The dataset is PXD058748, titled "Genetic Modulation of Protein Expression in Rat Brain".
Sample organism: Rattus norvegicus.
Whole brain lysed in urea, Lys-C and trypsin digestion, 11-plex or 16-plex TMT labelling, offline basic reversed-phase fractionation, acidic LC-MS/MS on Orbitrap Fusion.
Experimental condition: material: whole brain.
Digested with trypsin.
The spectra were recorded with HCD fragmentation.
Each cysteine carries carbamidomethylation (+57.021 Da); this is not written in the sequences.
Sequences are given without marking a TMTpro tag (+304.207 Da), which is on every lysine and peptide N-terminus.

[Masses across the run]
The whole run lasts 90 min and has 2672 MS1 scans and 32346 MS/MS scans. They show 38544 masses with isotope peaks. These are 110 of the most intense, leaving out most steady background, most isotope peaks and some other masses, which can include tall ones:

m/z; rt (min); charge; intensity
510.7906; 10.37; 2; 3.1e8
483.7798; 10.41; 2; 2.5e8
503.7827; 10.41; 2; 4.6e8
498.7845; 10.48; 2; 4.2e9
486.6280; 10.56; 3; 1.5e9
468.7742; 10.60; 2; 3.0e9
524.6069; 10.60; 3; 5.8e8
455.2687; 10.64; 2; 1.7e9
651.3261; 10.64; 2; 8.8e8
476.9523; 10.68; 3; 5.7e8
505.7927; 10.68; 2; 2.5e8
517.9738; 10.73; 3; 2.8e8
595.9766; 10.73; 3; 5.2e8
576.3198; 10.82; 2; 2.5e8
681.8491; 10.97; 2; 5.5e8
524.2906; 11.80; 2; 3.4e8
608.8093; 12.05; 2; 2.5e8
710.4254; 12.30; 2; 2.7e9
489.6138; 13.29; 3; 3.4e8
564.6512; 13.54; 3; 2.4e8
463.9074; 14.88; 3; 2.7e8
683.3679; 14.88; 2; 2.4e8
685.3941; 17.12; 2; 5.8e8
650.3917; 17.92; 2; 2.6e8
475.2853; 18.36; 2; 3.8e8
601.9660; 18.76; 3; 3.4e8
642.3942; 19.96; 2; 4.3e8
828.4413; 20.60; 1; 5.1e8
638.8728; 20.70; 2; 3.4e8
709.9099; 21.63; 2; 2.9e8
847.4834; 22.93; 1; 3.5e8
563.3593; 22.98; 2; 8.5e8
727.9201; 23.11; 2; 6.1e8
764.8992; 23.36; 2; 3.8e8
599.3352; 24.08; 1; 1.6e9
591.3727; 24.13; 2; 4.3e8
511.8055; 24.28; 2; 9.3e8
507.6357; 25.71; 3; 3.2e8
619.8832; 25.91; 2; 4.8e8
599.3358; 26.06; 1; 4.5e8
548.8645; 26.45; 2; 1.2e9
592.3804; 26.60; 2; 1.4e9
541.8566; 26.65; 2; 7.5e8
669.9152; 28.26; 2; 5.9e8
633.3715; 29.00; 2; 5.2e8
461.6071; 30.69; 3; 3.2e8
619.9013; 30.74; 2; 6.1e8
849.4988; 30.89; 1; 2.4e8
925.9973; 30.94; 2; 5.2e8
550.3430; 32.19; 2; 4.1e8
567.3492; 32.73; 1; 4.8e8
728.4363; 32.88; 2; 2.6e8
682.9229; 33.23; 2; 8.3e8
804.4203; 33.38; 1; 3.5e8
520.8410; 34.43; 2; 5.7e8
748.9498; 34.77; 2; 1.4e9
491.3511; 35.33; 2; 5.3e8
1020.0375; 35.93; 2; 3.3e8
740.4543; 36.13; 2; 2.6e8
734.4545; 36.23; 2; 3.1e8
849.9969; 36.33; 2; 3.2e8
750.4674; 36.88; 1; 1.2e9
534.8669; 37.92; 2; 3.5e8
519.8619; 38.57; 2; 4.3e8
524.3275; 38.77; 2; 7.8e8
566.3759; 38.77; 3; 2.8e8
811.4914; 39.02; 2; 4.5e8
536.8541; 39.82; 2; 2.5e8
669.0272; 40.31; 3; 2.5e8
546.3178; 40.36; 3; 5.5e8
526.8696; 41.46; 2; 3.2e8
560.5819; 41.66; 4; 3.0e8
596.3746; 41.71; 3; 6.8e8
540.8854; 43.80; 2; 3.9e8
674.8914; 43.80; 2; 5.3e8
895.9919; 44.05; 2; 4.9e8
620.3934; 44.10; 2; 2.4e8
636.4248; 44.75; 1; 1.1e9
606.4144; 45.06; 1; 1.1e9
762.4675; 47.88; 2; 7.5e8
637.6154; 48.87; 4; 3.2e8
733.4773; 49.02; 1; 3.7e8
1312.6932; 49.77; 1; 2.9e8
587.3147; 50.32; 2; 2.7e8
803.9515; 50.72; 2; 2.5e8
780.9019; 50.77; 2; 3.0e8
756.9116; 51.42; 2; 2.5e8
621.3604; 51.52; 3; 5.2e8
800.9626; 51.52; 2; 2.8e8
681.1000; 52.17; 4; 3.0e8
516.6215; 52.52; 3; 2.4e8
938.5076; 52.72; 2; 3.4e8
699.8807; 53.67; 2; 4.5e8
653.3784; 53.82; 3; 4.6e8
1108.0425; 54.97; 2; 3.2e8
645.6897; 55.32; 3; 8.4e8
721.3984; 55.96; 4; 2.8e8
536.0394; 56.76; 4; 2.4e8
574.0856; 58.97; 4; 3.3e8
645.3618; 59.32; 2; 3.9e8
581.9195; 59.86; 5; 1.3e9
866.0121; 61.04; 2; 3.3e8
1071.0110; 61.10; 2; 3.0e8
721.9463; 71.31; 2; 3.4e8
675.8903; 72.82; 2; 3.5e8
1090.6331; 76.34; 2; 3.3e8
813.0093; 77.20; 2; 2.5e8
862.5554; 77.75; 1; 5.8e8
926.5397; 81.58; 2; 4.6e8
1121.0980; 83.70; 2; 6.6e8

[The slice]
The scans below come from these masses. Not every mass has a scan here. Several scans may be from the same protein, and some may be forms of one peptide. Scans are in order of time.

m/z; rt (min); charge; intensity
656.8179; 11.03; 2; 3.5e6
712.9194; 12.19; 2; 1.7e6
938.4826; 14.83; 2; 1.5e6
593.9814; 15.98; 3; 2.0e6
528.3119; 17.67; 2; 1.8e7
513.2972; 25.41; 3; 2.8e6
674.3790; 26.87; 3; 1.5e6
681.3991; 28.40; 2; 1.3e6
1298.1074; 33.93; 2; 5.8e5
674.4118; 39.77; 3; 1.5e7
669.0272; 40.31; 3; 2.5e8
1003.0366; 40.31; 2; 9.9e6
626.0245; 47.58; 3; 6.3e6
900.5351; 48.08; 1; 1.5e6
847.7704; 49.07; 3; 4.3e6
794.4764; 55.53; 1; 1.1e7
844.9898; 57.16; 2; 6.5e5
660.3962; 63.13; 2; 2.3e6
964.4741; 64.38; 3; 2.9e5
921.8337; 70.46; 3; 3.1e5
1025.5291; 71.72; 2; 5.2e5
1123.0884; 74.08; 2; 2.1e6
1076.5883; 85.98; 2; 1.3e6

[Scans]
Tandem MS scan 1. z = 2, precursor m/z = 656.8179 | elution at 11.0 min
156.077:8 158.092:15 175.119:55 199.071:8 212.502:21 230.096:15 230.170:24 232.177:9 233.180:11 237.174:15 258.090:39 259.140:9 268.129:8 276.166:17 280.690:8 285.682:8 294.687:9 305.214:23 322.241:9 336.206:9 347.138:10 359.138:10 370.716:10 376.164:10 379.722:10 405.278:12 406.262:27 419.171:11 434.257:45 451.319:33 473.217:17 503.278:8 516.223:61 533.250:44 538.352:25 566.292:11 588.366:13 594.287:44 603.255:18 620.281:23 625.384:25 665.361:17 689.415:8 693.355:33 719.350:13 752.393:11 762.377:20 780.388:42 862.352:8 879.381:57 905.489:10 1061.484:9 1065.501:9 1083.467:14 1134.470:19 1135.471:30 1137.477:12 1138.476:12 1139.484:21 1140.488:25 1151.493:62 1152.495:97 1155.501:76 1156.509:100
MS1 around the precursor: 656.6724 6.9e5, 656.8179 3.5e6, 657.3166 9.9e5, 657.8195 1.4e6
Rank 1: ECVSPCTR
Probability: 99%
Alternative assignments: none
From: von Willebrand factor (Vwf, F1M957)
Annotated peaks: y1 = 175.119 | y2 = 276.166 | y4 = 533.250 | y5 = 620.281 | y6 = 719.350 | y7 = 879.381 | b1 = 434.257 | b2 = 594.287 | b3 = 693.355 | b4 = 780.388 | y1-NH3 = 158.092 | y2-NH3 = 259.140 | y3-NH3 = 419.171 | y4-NH3 = 516.223 | y5-NH3 = 603.255 | y7-NH3 = 862.352 | b4-H2O = 762.377 | a1 = 406.262 | a2 = 566.292 | a3 = 665.361 | a4 = 752.393 | int. CVS = 347.138 | int. PCT = 359.138 | intact tag = 305.214

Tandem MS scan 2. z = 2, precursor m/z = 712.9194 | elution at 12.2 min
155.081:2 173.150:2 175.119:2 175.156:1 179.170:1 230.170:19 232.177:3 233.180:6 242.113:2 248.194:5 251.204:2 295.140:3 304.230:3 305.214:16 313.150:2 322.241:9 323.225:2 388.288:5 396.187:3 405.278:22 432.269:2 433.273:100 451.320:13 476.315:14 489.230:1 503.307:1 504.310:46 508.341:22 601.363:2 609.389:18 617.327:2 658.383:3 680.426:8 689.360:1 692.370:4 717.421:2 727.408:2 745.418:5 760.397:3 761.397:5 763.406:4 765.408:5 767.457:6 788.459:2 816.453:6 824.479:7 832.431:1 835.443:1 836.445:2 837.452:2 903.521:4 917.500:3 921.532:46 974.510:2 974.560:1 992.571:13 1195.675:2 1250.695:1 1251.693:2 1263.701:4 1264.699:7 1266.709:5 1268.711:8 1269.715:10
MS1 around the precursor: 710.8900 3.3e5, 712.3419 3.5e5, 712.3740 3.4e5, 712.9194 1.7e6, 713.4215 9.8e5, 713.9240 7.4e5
Rank 1: QAPGSATGK
Probability: 99%
Alternative assignments: none
From: Ankyrin 2 (Ank2, A0A0G2KAS9)
Annotated peaks: y1 = 451.320 | y2 = 508.341 | y3 = 609.389 | y4 = 680.426 | y5 = 767.457 | y6 = 824.479 | y7 = 921.532 | y8 = 992.571 | b1 = 433.273 | b2 = 504.310 | b3 = 601.363 | b4 = 658.383 | b5 = 745.418 | b6 = 816.453 | b7 = 917.500 | y7-H2O = 903.521 | y8-H2O = 974.560 | b5-H2O = 727.408 | a1 = 405.278 | a2 = 476.315 | a5 = 717.421 | a6 = 788.459 | int. PG = 155.081 | int. PGS = 242.113 | int. APGS = 313.150 | intact tag = 305.214

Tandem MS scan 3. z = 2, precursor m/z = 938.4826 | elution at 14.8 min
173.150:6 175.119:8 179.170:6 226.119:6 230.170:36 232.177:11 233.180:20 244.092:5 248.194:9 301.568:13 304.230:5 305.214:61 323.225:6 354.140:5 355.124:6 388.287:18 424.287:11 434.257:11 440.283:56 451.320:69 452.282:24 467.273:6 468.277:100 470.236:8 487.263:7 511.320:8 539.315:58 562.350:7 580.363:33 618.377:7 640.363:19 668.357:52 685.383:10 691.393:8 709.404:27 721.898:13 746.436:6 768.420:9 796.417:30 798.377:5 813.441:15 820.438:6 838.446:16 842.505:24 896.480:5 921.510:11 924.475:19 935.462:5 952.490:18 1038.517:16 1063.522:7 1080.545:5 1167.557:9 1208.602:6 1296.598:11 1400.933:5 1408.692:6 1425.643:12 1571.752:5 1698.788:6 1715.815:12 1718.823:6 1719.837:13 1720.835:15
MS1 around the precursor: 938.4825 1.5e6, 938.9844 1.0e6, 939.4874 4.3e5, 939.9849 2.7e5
Rank 1: YAEQQNEEEK
Probability: 99%
Alternative assignments: none
From: ATP-dependent RNA helicase DHX29 (Dhx29, D3ZHW0)
Annotated peaks: y1 = 451.320 | y2 = 580.363 | y3 = 709.404 | y4 = 838.446 | y5 = 952.490 | y6 = 1080.545 | y7 = 1208.602 | y9 = 1408.692 | b1 = 468.277 | b2 = 539.315 | b3 = 668.357 | b4 = 796.417 | b5 = 924.475 | b6 = 1038.517 | b7 = 1167.557 | b8 = 1296.598 | b9 = 1425.643 | y2-H2O = 562.350 | y3-H2O = 691.393 | y4-H2O = 820.438 | y5-NH3 = 935.462 | y6-NH3 = 1063.522 | a1 = 440.283 | a2 = 511.320 | a3 = 640.363 | a4 = 768.420 | a5 = 896.480 | int. NE = 244.092 | intact tag = 305.214

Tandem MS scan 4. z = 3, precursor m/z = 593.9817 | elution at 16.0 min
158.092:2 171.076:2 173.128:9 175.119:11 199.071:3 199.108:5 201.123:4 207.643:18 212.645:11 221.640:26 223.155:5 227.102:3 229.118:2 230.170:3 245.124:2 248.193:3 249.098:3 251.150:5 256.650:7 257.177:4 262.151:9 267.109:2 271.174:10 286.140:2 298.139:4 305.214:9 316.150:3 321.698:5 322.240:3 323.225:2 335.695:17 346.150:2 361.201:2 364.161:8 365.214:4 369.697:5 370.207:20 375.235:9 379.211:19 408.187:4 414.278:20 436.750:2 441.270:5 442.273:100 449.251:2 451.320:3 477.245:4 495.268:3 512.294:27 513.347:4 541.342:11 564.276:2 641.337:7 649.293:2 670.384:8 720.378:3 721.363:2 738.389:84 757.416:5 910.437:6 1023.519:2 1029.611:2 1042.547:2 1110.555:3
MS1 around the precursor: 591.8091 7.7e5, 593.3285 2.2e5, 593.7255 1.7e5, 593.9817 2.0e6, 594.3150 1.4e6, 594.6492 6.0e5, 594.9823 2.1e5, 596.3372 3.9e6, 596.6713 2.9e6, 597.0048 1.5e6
Rank 1: HVESIGDPEHISR
Probability: 99%
Alternative assignments: none
From: Alpha-2-macroglobulin receptor-associated protein (Lrpap1, Q99068)
Annotated peaks: y1 = 175.119 | y2 = 262.151 | y3 = 375.235 | y4 = 512.294 | y4++ = 256.650 | y5 = 641.337 | y6 = 738.389 | y6++ = 369.697 | y8 = 910.437 | y9 = 1023.519 | y10 = 1110.555 | b1 = 442.273 | b1++ = 221.640 | b2 = 541.342 | b2++ = 271.174 | b3 = 670.384 | b3++ = 335.695 | b4 = 757.416 | b4++ = 379.211 | b7 = 1042.547 | y1-NH3 = 158.092 | y2-NH3 = 245.124 | y4-NH3 = 495.268 | y6-H2O = 720.378 | y6-NH3 = 721.363 | b4-H2O++ = 370.207 | a1 = 414.278 | a2 = 513.347 | int. SI-CO = 173.128 | int. PE-CO = 199.108 | int. SI = 201.123 | int. HI-CO = 223.155 | int. PE = 227.102 | int. VE = 229.118 | int. EH-H2O = 249.098 | int. HI = 251.150 | int. EH = 267.109 | int. IGD = 286.140 | int. VES-H2O = 298.139 | int. VES = 316.150 | int. PEH-H2O = 346.150 | int. PEH = 364.161 | int. PEHI = 477.245 | int. PEHIS = 564.276 | intact tag = 305.214

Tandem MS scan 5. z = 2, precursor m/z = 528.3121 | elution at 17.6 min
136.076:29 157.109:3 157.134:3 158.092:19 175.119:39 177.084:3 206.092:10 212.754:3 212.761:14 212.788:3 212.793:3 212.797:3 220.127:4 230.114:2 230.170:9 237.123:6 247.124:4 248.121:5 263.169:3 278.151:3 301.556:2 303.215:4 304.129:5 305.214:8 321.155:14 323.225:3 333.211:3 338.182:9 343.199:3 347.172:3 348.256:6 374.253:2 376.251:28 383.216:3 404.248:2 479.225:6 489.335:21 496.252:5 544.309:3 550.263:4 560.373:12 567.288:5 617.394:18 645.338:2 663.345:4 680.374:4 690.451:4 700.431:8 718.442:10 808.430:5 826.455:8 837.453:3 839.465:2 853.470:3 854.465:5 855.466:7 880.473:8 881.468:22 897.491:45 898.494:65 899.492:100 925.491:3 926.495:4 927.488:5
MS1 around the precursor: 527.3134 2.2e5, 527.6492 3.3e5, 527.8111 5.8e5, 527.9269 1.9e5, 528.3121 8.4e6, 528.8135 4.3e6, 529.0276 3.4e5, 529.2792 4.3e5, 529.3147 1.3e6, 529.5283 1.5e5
Rank 1: ALAGTYR
Probability: 99%
Alternative assignments: none
From: Intercellular adhesion molecule 5 (Icam5, D4A435)
Annotated peaks: y1 = 175.119 | y2 = 338.182 | y4 = 496.252 | y5 = 567.288 | y6 = 680.374 | b1 = 376.251 | b2 = 489.335 | b3 = 560.373 | b4 = 617.394 | b5 = 718.442 | y1-H2O = 157.109 | y1-NH3 = 158.092 | y2-NH3 = 321.155 | y4-NH3 = 479.225 | y5-NH3 = 550.263 | y6-NH3 = 663.345 | b5-H2O = 700.431 | a1 = 348.256 | a5 = 690.451 | int. AGT = 230.114 | int. LAGT = 343.199 | imm Y = 136.076 | intact tag = 305.214

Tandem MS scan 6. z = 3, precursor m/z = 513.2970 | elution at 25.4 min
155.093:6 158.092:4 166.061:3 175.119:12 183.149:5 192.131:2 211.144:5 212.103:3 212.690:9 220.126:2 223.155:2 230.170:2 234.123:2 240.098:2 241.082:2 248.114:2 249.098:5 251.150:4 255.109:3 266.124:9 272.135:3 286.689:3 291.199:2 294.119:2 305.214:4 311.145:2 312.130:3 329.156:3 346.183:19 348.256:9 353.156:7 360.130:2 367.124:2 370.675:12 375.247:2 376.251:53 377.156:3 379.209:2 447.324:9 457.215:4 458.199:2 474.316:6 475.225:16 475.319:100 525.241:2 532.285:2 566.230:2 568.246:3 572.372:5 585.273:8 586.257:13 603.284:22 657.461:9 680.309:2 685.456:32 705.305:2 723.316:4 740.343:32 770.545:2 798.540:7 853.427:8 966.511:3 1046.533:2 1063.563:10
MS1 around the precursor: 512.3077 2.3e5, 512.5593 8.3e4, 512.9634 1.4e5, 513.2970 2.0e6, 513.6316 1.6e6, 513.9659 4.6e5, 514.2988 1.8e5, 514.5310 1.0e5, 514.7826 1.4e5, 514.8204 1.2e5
Rank 1: AVPLIHQEGNR
Probability: 99%
Alternative assignments: none
From: AH receptor-interacting protein (Aip, Q5FWY5)
Annotated peaks: y1 = 175.119 | y3 = 346.183 | y4 = 475.225 | y5 = 603.284 | y6 = 740.343 | y6++ = 370.675 | y7 = 853.427 | y8 = 966.511 | y9 = 1063.563 | y9++ = 532.285 | b1 = 376.251 | b2 = 475.319 | b3 = 572.372 | b4 = 685.456 | b5 = 798.540 | y1-NH3 = 158.092 | y2-NH3 = 272.135 | y3-NH3 = 329.156 | y4-H2O = 457.215 | y4-NH3 = 458.199 | y5-H2O = 585.273 | y5-NH3 = 586.257 | y6-NH3 = 723.316 | y9-NH3 = 1046.533 | a1 = 348.256 | a2 = 447.324 | a4 = 657.461 | a5 = 770.545 | int. PL-CO = 183.149 | int. PL = 211.144 | int. IH-CO = 223.155 | int. IH = 251.150 | int. HQ = 266.124 | int. IHQ = 379.209 | intact tag = 305.214

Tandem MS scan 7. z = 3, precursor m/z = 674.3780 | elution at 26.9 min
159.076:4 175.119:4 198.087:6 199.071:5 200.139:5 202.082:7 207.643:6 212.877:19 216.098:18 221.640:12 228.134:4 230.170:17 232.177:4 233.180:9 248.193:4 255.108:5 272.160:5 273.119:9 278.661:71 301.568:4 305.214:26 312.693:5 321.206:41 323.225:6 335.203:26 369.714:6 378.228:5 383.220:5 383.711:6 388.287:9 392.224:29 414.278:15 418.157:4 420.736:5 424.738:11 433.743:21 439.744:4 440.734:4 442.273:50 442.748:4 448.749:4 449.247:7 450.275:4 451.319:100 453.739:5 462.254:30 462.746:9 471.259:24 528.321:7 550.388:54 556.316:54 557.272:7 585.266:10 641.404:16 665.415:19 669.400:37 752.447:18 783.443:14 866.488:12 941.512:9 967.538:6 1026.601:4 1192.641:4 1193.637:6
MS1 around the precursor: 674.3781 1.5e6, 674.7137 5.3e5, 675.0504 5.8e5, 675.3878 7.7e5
Rank 1: HNINTGLTNSDVK
Probability: 99%
Alternative assignments: none
From: Choline/ethanolamine transporter FLVCR1 (Flvcr1, M0RB11)
Annotated peaks: y1 = 451.319 | y2 = 550.388 | y3 = 665.415 | y4 = 752.447 | y5 = 866.488 | y6 = 967.538 | b1 = 442.273 | b1++ = 221.640 | b2 = 556.316 | b2++ = 278.661 | b3 = 669.400 | b3++ = 335.203 | b4 = 783.443 | b4++ = 392.224 | b5++ = 442.748 | b6 = 941.512 | b6++ = 471.259 | b4-H2O++ = 383.220 | b4-NH3++ = 383.711 | b6-H2O++ = 462.254 | b6-NH3++ = 462.746 | a1 = 414.278 | a2 = 528.321 | a3 = 641.404 | int. TG = 159.076 | int. NT-H2O = 198.087 | int. NI-CO = 200.139 | int. NS = 202.082 | int. NT = 216.098 | int. NI = 228.134 | int. NTG-H2O = 255.108 | int. TGL = 272.160 | int. NTG = 273.119 | int. TNSD = 418.157 | intact tag = 305.214

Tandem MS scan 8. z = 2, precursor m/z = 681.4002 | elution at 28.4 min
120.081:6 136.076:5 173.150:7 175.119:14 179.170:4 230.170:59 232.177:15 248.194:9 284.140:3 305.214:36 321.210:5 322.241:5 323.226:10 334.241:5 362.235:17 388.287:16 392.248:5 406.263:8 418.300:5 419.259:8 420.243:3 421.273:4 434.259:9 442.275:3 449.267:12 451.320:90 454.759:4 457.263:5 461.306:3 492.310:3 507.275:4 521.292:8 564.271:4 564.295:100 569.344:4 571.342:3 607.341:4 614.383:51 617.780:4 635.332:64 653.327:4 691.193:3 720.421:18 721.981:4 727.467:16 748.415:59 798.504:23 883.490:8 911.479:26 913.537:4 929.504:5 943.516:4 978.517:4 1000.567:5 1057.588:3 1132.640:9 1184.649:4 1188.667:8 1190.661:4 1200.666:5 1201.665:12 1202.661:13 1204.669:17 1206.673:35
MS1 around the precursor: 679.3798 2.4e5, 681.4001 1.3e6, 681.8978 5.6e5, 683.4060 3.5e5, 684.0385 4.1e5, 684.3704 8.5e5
Rank 1: GSDALYK
Probability: 99%
Alternative assignments: none
From: Interferon-induced GTP-binding protein Mx2 (Mx2, P18589) (or a close relative)
Annotated peaks: y1 = 451.320 | y2 = 614.383 | y3 = 727.467 | y4 = 798.504 | y5 = 913.537 | y6 = 1000.567 | b1 = 362.235 | b2 = 449.267 | b3 = 564.295 | b4 = 635.332 | b5 = 748.415 | b6 = 911.479 | a1 = 334.241 | a2 = 421.273 | a4 = 607.341 | a5 = 720.421 | a6 = 883.490 | imm Y = 136.076 | intact tag = 305.214

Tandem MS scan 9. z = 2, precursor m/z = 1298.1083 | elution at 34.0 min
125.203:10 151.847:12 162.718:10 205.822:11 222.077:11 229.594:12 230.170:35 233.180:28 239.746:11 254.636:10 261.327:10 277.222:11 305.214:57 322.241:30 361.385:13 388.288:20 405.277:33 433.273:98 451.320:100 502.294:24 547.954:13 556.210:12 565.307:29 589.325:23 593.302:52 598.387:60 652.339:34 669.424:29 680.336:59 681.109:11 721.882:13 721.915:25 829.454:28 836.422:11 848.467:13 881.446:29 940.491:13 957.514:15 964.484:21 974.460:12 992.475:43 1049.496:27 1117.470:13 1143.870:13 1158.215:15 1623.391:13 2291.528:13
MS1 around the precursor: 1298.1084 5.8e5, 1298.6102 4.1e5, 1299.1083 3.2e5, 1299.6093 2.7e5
Rank 1: QCSPSQGPCCTAQCAFK
Probability: 99%
Alternative assignments: none
From: Disintegrin and metalloproteinase domain-containing protein 10 (Adam10, Q10743)
Annotated peaks: y1 = 451.320 | y2 = 598.387 | y3 = 669.424 | y4 = 829.454 | y5 = 957.514 | b1 = 433.273 | b2 = 593.302 | b3 = 680.336 | b6 = 992.475 | b7 = 1049.496 | y5-NH3 = 940.491 | b6-H2O = 974.460 | a1 = 405.277 | a2 = 565.307 | a3 = 652.339 | a6 = 964.484 | intact tag = 305.214

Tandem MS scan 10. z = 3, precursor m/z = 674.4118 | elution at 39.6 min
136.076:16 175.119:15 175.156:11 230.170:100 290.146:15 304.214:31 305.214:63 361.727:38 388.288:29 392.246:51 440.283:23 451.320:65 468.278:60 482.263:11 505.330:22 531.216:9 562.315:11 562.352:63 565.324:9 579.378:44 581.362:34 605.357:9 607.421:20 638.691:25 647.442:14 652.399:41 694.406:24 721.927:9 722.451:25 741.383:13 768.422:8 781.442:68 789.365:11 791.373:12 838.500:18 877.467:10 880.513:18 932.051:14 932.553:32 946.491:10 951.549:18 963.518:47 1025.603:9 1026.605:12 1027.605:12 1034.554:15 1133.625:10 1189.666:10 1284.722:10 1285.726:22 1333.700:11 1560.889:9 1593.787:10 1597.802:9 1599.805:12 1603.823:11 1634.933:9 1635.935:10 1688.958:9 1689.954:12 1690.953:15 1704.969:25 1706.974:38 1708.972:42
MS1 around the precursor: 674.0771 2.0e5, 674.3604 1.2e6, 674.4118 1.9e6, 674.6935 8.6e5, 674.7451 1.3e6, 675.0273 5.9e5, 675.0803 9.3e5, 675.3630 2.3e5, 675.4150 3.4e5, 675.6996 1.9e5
Rank 1: SLGLYGKDQK
Probability: 99%
Alternative assignments: none
From: Glutathione S-transferase P (Gstp1, P04906)
Annotated peaks: y1 = 451.320 | y2 = 579.378 | y3 = 694.406 | b1 = 392.246 | b2 = 505.330 | b3 = 562.352 | b5 = 838.500 | b8++ = 721.927 | int. GKD = 605.357 | int. YGKD = 768.422 | imm Y = 136.076 | intact tag = 305.214

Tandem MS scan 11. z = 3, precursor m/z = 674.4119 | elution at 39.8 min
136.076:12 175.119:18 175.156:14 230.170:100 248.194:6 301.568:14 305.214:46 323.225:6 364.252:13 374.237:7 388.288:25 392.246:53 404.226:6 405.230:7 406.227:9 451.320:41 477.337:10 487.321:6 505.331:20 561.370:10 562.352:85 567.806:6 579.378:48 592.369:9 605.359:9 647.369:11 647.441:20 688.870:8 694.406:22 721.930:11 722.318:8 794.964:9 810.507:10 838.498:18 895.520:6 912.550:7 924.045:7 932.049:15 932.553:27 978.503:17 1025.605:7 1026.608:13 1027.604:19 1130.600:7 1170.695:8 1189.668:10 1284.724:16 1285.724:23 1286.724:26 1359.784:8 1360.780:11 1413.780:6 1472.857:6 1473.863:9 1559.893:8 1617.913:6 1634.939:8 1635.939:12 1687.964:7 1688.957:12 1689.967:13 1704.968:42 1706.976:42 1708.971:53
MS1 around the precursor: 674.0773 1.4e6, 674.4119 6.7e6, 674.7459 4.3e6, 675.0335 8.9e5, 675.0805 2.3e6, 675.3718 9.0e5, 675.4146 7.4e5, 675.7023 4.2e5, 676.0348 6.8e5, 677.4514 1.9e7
The same precursor as scan 10 and at about the same time. Shared peaks include that scan's b1, b2, b3, b5, b8++, y1, y2 and y3.
Rank 1: SLGLYGKDQK
Probability: 99%
Alternative assignments: none
From: Glutathione S-transferase P (Gstp1, P04906)
Annotated peaks: y1 = 451.320 | y2 = 579.378 | y3 = 694.406 | y5++ = 592.369 | b1 = 392.246 | b2 = 505.331 | b3 = 562.352 | b5 = 838.498 | b6 = 895.520 | b8++ = 721.930 | y2-H2O = 561.370 | b2-H2O = 487.321 | a1 = 364.252 | a2 = 477.337 | a5 = 810.507 | int. GKD = 605.359 | imm Y = 136.076 | intact tag = 305.214

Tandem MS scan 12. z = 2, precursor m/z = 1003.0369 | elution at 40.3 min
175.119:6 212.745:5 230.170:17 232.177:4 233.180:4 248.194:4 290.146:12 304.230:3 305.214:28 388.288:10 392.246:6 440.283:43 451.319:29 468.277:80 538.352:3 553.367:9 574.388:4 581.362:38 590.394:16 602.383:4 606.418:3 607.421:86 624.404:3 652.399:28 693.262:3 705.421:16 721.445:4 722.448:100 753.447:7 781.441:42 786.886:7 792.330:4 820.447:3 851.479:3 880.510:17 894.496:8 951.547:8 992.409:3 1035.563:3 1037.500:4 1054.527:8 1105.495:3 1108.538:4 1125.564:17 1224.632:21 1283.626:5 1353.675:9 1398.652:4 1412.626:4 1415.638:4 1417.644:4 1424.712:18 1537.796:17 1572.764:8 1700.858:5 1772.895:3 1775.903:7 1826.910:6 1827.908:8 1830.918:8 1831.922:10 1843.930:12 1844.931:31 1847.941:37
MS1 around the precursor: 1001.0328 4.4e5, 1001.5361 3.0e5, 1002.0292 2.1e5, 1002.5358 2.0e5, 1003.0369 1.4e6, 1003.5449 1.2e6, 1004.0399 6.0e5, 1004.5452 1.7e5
Rank 1: YLAEVACGDDRK
Probability: 99%
Alternative assignments: none
From: 14-3-3 protein theta (Ywhaq, P68255)
Annotated peaks: y1 = 451.319 | y2 = 607.421 | y3 = 722.448 | y5 = 894.496 | y6 = 1054.527 | y7 = 1125.564 | y8 = 1224.632 | y9 = 1353.675 | y10 = 1424.712 | y11 = 1537.796 | b1 = 468.277 | b2 = 581.362 | b3 = 652.399 | b4 = 781.441 | b5 = 880.510 | b6 = 951.547 | b9 = 1283.626 | b10 = 1398.652 | y2-NH3 = 590.394 | y3-NH3 = 705.421 | y4-NH3 = 820.447 | y6-NH3 = 1037.500 | y7-NH3 = 1108.538 | a1 = 440.283 | a2 = 553.367 | a3 = 624.404 | a4 = 753.447 | intact tag = 305.214

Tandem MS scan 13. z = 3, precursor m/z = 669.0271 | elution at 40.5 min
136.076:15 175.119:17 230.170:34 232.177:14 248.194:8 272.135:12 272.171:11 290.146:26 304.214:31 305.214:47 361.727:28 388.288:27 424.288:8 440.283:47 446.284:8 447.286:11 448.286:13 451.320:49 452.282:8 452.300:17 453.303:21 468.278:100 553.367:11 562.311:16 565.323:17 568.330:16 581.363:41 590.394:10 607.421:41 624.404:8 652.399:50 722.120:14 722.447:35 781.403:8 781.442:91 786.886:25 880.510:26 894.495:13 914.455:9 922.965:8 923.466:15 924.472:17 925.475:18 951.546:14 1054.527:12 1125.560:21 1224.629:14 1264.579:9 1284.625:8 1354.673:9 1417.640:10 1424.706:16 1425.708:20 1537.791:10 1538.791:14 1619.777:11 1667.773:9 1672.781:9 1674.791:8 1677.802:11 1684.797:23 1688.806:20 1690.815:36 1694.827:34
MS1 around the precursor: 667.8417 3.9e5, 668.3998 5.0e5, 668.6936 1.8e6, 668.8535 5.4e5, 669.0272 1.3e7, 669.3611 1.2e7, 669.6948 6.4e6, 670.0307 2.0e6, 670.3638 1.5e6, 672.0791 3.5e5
The same neutral mass as scan 12, in a different charge state and at about the same time. Shared peaks include scan 12's y2, y3, y5, y6, y7, y8, y10 and y11.
Rank 1: YLAEVACGDDRK
Probability: 99%
Alternative assignments: none
From: 14-3-3 protein theta (Ywhaq, P68255)
Annotated peaks: y1 = 451.320 | y2 = 607.421 | y2++ = 304.214 | y3 = 722.447 | y3++ = 361.727 | y5 = 894.495 | y6 = 1054.527 | y7 = 1125.560 | y8 = 1224.629 | y10 = 1424.706 | y11 = 1537.791 | b1 = 468.278 | b2 = 581.363 | b3 = 652.399 | b4 = 781.442 | b5 = 880.510 | b6 = 951.546 | y2-NH3 = 590.394 | a1 = 440.283 | a2 = 553.367 | a3 = 624.404 | int. DR = 272.135 | imm Y = 136.076 | intact tag = 305.214 | y10 13C = 1425.708 | y11 13C = 1538.791

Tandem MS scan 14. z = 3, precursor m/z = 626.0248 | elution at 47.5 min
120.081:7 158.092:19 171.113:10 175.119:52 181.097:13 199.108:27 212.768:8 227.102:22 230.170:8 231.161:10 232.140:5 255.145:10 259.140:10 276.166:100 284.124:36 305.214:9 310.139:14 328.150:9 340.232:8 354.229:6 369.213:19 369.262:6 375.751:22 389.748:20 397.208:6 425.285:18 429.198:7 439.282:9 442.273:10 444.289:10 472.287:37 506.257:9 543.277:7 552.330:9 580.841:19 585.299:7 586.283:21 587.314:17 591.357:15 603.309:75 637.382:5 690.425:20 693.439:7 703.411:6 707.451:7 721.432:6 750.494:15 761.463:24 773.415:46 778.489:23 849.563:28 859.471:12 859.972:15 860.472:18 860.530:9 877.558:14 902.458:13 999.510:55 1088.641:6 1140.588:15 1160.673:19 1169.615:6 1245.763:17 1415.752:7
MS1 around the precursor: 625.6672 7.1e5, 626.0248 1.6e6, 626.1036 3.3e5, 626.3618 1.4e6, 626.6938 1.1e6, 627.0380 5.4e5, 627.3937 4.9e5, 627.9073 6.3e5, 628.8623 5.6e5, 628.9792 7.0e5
Rank 1: RFVAVPEGIPTETR
Probability: 99%
Alternative assignments: none
From: Leucine rich repeat neuronal 6A, isoform CRA_a (Lingo1, A6J4R0)
Annotated peaks: y1 = 175.119 | y2 = 276.166 | y4 = 506.257 | y5 = 603.309 | y7 = 773.415 | y8 = 902.458 | y9 = 999.510 | y11 = 1169.615 | y13 = 1415.752 | b1++ = 231.161 | b3 = 707.451 | b3++ = 354.229 | b4 = 778.489 | b4++ = 389.748 | b5 = 877.558 | b5++ = 439.282 | b7++ = 552.330 | b8 = 1160.673 | b8++ = 580.841 | b9++ = 637.382 | y1-NH3 = 158.092 | y2-NH3 = 259.140 | y5-H2O = 585.299 | y5-NH3 = 586.283 | b2-NH3 = 591.357 | b3-NH3 = 690.425 | b4-NH3 = 761.463 | b5-NH3 = 860.530 | a4 = 750.494 | a5 = 849.563 | int. VA = 171.113 | int. PT-H2O = 181.097 | int. PT = 199.108 | int. PE = 227.102 | int. PEG = 284.124 | int. PTE-H2O = 310.139 | int. PTE = 328.150 | int. GIPT = 369.213 | int. AVPE = 397.208 | int. PTET = 429.198 | imm F = 120.081 | intact tag = 305.214

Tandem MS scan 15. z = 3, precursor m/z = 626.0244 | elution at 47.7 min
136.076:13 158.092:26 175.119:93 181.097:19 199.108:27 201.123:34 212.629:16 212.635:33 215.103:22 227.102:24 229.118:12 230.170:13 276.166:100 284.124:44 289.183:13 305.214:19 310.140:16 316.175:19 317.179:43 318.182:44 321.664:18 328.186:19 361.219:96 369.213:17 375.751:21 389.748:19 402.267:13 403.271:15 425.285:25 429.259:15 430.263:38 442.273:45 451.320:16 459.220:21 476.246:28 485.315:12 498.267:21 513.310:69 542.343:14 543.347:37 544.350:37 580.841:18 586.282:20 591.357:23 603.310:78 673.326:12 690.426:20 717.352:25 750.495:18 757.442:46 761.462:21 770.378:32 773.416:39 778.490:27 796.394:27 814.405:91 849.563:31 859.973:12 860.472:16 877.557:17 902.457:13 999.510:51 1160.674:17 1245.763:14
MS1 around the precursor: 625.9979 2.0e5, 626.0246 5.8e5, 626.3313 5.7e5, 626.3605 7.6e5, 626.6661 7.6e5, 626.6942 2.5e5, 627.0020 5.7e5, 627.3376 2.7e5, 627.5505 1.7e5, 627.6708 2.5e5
Same precursor as scan 14 and at about the same time. Recurring here: scan 14's b8, b8++, y1, y2, y5, y7, y8 and y9.
Rank 1: RFVAVPEGIPTETR
Probability: 99%
Alternative assignments: none
From: Leucine rich repeat neuronal 6A, isoform CRA_a (Lingo1, A6J4R0)
Annotated peaks: y1 = 175.119 | y2 = 276.166 | y5 = 603.310 | y7 = 773.416 | y8 = 902.457 | y9 = 999.510 | b4 = 778.490 | b4++ = 389.748 | b5 = 877.557 | b8 = 1160.674 | b8++ = 580.841 | y1-NH3 = 158.092 | y5-NH3 = 586.282 | b2-NH3 = 591.357 | b3-NH3 = 690.426 | b4-NH3 = 761.462 | a4 = 750.495 | a5 = 849.563 | int. PEG = 284.124 | int. FVA = 318.182 | int. GIPT = 369.213 | intact tag = 305.214

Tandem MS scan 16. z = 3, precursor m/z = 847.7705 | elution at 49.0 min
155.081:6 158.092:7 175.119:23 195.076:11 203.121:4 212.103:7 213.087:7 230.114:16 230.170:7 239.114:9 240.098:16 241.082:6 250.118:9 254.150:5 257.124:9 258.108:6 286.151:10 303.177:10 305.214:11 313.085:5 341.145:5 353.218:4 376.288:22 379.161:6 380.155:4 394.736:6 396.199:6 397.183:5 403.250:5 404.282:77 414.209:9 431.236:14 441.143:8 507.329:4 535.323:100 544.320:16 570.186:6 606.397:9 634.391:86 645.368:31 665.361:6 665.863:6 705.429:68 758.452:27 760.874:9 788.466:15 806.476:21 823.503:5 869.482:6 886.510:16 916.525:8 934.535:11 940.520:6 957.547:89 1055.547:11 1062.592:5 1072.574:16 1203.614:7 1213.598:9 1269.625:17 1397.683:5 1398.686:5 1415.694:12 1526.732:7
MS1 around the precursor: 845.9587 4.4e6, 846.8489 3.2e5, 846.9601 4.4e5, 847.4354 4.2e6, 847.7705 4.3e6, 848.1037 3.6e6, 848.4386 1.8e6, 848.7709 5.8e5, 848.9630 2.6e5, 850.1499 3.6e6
Rank 1: VMVATQQEM[Oxidation]MDAQLTLQQR
Probability: 85%
Alternative assignments: none
From: NADH dehydrogenase [ubiquinone] 1 beta subcomplex subunit 7 (Ndufb7, D3ZLT1)
Annotated peaks: y1 = 175.119 | y2 = 303.177 | y3 = 431.236 | y4 = 544.320 | y5 = 645.368 | y6 = 758.452 | y7 = 886.510 | y8 = 957.547 | y9 = 1072.574 | y10 = 1203.614 | b1 = 404.282 | b2 = 535.323 | b3 = 634.391 | b4 = 705.429 | b5 = 806.476 | b6 = 934.535 | b7 = 1062.592 | y1-NH3 = 158.092 | y2-NH3 = 286.151 | y3-NH3 = 414.209 | y7-NH3 = 869.482 | y8-NH3 = 940.520 | y9-NH3 = 1055.547 | y12-CH4SO = 1415.694 | b5-H2O = 788.466 | b6-H2O = 916.525 | a1 = 376.288 | a2 = 507.329 | a3 = 606.397 | int. TQ-H2O = 212.103 | int. TQ = 230.114 | int. QE-H2O = 240.098 | int. QQ = 257.124 | int. QE = 258.108 | intact tag = 305.214

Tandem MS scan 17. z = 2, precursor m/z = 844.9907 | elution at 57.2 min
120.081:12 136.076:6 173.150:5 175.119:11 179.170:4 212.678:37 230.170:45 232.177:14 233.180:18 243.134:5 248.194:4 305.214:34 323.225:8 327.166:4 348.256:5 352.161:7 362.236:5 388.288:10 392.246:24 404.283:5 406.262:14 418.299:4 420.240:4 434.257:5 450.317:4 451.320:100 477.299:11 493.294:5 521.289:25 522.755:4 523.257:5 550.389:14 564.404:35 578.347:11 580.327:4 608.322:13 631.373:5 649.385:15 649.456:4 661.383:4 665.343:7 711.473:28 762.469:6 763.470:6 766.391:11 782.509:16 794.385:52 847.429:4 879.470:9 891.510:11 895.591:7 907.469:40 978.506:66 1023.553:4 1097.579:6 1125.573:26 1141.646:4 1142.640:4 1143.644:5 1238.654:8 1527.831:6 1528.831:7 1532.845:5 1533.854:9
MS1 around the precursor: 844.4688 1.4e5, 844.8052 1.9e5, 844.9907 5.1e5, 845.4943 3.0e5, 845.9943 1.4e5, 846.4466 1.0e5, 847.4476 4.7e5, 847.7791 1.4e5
Rank 1: SESGELAFIK
Probability: 99%
Alternative assignments: none
From: non-specific serine/threonine protein kinase (Mast4, A0ABK0M1X8)
Annotated peaks: y1 = 451.320 | y2 = 564.404 | y3 = 711.473 | y4 = 782.509 | y5 = 895.591 | b1 = 392.246 | b2 = 521.289 | b3 = 608.322 | b4 = 665.343 | b5 = 794.385 | b6 = 907.469 | b7 = 978.506 | b8 = 1125.573 | b9 = 1238.654 | a2 = 493.294 | a3 = 580.327 | a5 = 766.391 | a6 = 879.470 | a8 = 1097.579 | int. EL = 243.134 | imm F = 120.081 | intact tag = 305.214
Likely also present: TATALEMPDRENTFVVK (3+, m/z 844.13): b2 = 477.299 | y2 = 550.389 | b3 = 578.347 | b4 = 649.385 | y3 = 649.456 | b5 = 762.469 | b6 = 891.510

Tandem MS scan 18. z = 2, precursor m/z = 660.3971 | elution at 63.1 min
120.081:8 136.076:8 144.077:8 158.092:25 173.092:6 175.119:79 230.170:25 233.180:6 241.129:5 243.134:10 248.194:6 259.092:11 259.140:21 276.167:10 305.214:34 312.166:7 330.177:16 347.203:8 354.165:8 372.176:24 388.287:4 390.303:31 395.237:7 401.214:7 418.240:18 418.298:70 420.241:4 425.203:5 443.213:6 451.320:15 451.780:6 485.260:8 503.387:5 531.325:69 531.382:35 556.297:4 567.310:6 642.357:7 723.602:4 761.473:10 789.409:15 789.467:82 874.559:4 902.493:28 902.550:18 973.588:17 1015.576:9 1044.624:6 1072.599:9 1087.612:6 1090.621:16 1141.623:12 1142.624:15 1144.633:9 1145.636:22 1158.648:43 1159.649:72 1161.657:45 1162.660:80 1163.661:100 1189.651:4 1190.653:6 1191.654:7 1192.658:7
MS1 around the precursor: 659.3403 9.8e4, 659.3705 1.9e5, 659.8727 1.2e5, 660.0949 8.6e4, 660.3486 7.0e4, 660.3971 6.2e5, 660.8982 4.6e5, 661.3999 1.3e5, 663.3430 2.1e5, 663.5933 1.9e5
Rank 1: LIEELAATR
Probability: 99%
Alternative assignments: none
From: HECT and RLD domain containing E3 ubiquitin protein ligase family member 1 (Herc1, A0A0G2JTT6)
Annotated peaks: y1 = 175.119 | y2 = 276.167 | y3 = 347.203 | y4 = 418.240 | y5 = 531.325 | y7 = 789.409 | y8 = 902.493 | b1 = 418.298 | b2 = 531.382 | b4 = 789.467 | b5 = 902.550 | b6 = 973.588 | b7 = 1044.624 | y1-NH3 = 158.092 | y2-NH3 = 259.140 | y3-NH3 = 330.177 | y4-NH3 = 401.214 | y6-H2O = 642.357 | a1 = 390.303 | a2 = 503.387 | a4 = 761.473 | a5 = 874.559 | int. AT = 173.092 | int. IE = 243.134 | int. EE = 259.092 | int. IEE-H2O = 354.165 | int. IEE = 372.176 | int. EELA = 443.213 | int. IEEL = 485.260 | intact tag = 305.214

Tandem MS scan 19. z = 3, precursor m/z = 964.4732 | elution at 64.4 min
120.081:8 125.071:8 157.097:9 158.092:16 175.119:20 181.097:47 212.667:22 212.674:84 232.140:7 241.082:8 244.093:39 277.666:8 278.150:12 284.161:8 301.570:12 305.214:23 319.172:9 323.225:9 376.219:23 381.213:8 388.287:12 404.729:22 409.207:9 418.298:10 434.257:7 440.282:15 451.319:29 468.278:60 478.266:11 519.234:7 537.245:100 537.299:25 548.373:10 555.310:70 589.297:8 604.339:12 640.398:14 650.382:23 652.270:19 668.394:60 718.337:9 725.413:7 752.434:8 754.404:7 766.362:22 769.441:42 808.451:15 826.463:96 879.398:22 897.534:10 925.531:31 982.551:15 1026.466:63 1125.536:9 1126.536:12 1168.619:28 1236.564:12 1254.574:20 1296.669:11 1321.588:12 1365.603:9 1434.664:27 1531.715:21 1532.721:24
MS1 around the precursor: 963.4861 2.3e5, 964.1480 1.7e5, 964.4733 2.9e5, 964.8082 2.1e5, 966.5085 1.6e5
Rank 1: YSITGVGADQPPM[Oxidation]EVFNIDSMSGR
Probability: 90%
Alternative assignments: none
From: Cadherin-4 (Cdh4, Q63149)
Annotated peaks: y1 = 175.119 | y2 = 232.140 | y3 = 319.172 | y5 = 537.245 | y6 = 652.270 | y8 = 879.398 | y9 = 1026.466 | y10 = 1125.536 | y11 = 1254.574 | b1 = 468.278 | b2 = 555.310 | b3 = 668.394 | b4 = 769.441 | b5 = 826.463 | b6 = 925.531 | b7 = 982.551 | b9 = 1168.619 | b10 = 1296.669 | y1-NH3 = 158.092 | y5-H2O = 519.234 | y11-H2O = 1236.564 | y13-CH4SO = 1434.664 | y14-CH4SO = 1531.715 | b2-H2O = 537.299 | b3-H2O = 650.382 | b5-H2O = 808.451 | a1 = 440.282 | a3 = 640.398 | a6 = 897.534 | int. GV = 157.097 | int. DQ = 244.093 | imm F = 120.081 | intact tag = 305.214 | y10 13C = 1126.536 | y14-CH4SO 13C = 1532.721

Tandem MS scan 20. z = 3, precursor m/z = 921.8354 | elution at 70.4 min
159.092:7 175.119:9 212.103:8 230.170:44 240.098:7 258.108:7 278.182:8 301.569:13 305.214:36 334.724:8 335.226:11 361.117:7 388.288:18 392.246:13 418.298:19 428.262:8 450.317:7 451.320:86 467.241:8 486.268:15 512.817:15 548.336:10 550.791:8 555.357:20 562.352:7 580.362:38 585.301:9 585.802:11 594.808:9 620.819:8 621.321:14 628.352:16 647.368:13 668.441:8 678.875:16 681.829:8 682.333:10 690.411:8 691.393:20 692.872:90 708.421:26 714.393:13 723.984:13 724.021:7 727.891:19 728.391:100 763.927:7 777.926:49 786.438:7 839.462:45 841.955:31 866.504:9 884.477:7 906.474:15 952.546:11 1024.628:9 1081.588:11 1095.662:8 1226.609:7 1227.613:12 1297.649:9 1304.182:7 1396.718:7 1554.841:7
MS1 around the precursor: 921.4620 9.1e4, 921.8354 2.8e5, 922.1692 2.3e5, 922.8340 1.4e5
Rank 1: SKAEACEAVQEIMQEK
Probability: 99%
Alternative assignments: none
From: Trifunctional purine biosynthetic protein adenosine-3 (Gart, A6JLG8)
Annotated peaks: y1 = 451.320 | y2 = 580.362 | y3 = 708.421 | y4 = 839.462 | y5 = 952.546 | y6 = 1081.588 | b1 = 392.246 | b4 = 1024.628 | b4++ = 512.817 | b5 = 1095.662 | b5++ = 548.336 | b6++ = 628.352 | b7++ = 692.872 | b8++ = 728.391 | b9 = 1554.841 | b9++ = 777.926 | b10++ = 841.955 | b11++ = 906.474 | y2-H2O = 562.352 | y3-H2O = 690.411 | y3-NH3 = 691.393 | int. QE-H2O = 240.098 | int. QE = 258.108 | int. EAC = 361.117 | intact tag = 305.214

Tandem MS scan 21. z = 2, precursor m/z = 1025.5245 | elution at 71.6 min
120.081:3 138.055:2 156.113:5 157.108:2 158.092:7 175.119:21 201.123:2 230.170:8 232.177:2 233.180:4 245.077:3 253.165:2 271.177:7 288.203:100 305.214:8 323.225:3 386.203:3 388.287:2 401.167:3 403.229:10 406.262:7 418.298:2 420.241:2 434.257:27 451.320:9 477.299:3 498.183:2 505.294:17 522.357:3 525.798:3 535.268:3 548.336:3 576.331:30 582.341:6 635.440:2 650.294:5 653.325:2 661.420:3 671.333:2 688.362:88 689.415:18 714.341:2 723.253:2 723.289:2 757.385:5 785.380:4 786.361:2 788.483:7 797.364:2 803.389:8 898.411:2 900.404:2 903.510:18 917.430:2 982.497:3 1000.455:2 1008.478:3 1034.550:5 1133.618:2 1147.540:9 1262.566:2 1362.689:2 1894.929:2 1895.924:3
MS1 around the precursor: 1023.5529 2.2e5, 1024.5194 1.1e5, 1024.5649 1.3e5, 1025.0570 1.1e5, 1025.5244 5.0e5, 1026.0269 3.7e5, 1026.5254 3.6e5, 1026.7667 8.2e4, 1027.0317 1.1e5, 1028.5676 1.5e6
Rank 1: EAALVDMVNDGVEDLR
Probability: 99%
Alternative assignments: none
From: Glutathione S-transferase P (Gstp1, P04906)
Annotated peaks: y1 = 175.119 | y2 = 288.203 | y3 = 403.229 | y6 = 688.362 | y7 = 803.389 | y8 = 917.430 | y10 = 1147.540 | y11 = 1262.566 | b1 = 434.257 | b2 = 505.294 | b3 = 576.331 | b4 = 689.415 | b5 = 788.483 | b6 = 903.510 | b7 = 1034.550 | b8 = 1133.618 | b10 = 1362.689 | y1-H2O = 157.108 | y1-NH3 = 158.092 | y2-NH3 = 271.177 | y3-NH3 = 386.203 | y6-NH3 = 671.333 | y7-H2O = 785.380 | y7-NH3 = 786.361 | y8-NH3 = 900.404 | a1 = 406.262 | a2 = 477.299 | a3 = 548.336 | a4 = 661.420 | int. ED = 245.077 | int. DGVE = 401.167 | intact tag = 305.214

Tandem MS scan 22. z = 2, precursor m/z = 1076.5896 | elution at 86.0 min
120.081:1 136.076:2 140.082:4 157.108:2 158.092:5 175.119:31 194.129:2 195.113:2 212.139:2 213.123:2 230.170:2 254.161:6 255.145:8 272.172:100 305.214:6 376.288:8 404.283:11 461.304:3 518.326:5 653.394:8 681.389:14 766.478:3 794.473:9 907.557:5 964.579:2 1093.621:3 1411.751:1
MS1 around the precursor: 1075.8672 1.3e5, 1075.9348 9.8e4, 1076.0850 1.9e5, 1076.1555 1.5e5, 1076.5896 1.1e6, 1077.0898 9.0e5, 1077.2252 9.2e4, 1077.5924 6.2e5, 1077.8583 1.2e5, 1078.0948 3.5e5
Rank 1: VGGYILGEFGNLIAGDPR
Probability: 99%
Alternative assignments: none
From: AP-2 complex subunit alpha (Ap2a1, A0A8I6A4J2)
Annotated peaks: y1 = 175.119 | y2 = 272.172 | b1 = 404.283 | b2 = 461.304 | b3 = 518.326 | b4 = 681.389 | b5 = 794.473 | b6 = 907.557 | b7 = 964.579 | b8 = 1093.621 | b11 = 1411.751 | y1-H2O = 157.108 | y1-NH3 = 158.092 | y2-H2O = 254.161 | y2-NH3 = 255.145 | a1 = 376.288 | a4 = 653.394 | a5 = 766.478 | imm F = 120.081 | imm Y = 136.076 | intact tag = 305.214

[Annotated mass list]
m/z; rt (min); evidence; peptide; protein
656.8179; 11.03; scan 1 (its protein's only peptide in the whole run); ECVSPCTR; Vwf (rests on one peptide)
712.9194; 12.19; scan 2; QAPGSATGK; Ank2
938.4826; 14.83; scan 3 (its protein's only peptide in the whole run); YAEQQNEEEK; Dhx29 (rests on one peptide)
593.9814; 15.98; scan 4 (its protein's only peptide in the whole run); HVESIGDPEHISR; Lrpap1 (rests on one peptide)
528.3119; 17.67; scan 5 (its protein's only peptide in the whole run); ALAGTYR; Icam5 (rests on one peptide)
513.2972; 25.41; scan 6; AVPLIHQEGNR; Aip
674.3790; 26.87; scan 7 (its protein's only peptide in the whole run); HNINTGLTNSDVK; Flvcr1 (rests on one peptide)
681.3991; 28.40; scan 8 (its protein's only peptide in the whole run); GSDALYK; Mx2 (or a close relative) (rests on one peptide)
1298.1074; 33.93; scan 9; QCSPSQGPCCTAQCAFK; Adam10
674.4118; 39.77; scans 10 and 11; SLGLYGKDQK; Gstp1
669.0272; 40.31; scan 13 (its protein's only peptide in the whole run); YLAEVACGDDRK; Ywhaq (rests on one peptide)
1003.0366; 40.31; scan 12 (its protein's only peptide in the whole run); YLAEVACGDDRK; Ywhaq (rests on one peptide)
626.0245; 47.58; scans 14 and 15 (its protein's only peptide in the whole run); RFVAVPEGIPTETR; Lingo1 (rests on one peptide)
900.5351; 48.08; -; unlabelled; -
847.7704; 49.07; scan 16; VMVATQQEM[Oxidation]MDAQLTLQQR; Ndufb7
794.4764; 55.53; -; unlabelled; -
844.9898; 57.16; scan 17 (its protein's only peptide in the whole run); SESGELAFIK; Mast4 (rests on one peptide)
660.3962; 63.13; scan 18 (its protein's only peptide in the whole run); LIEELAATR; Herc1 (rests on one peptide)
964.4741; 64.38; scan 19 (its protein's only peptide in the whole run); YSITGVGADQPPM[Oxidation]EVFNIDSMSGR; Cdh4 (rests on one peptide)
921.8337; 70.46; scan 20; SKAEACEAVQEIMQEK; Gart
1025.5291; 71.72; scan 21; EAALVDMVNDGVEDLR; Gstp1
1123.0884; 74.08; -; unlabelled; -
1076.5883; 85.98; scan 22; VGGYILGEFGNLIAGDPR; Ap2a1

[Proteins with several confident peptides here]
- Scans 10, 11 and 21: 2 peptides of Glutathione S-transferase P (Gstp1, P04906). These scans cover residues 76-101 of its 210 residues.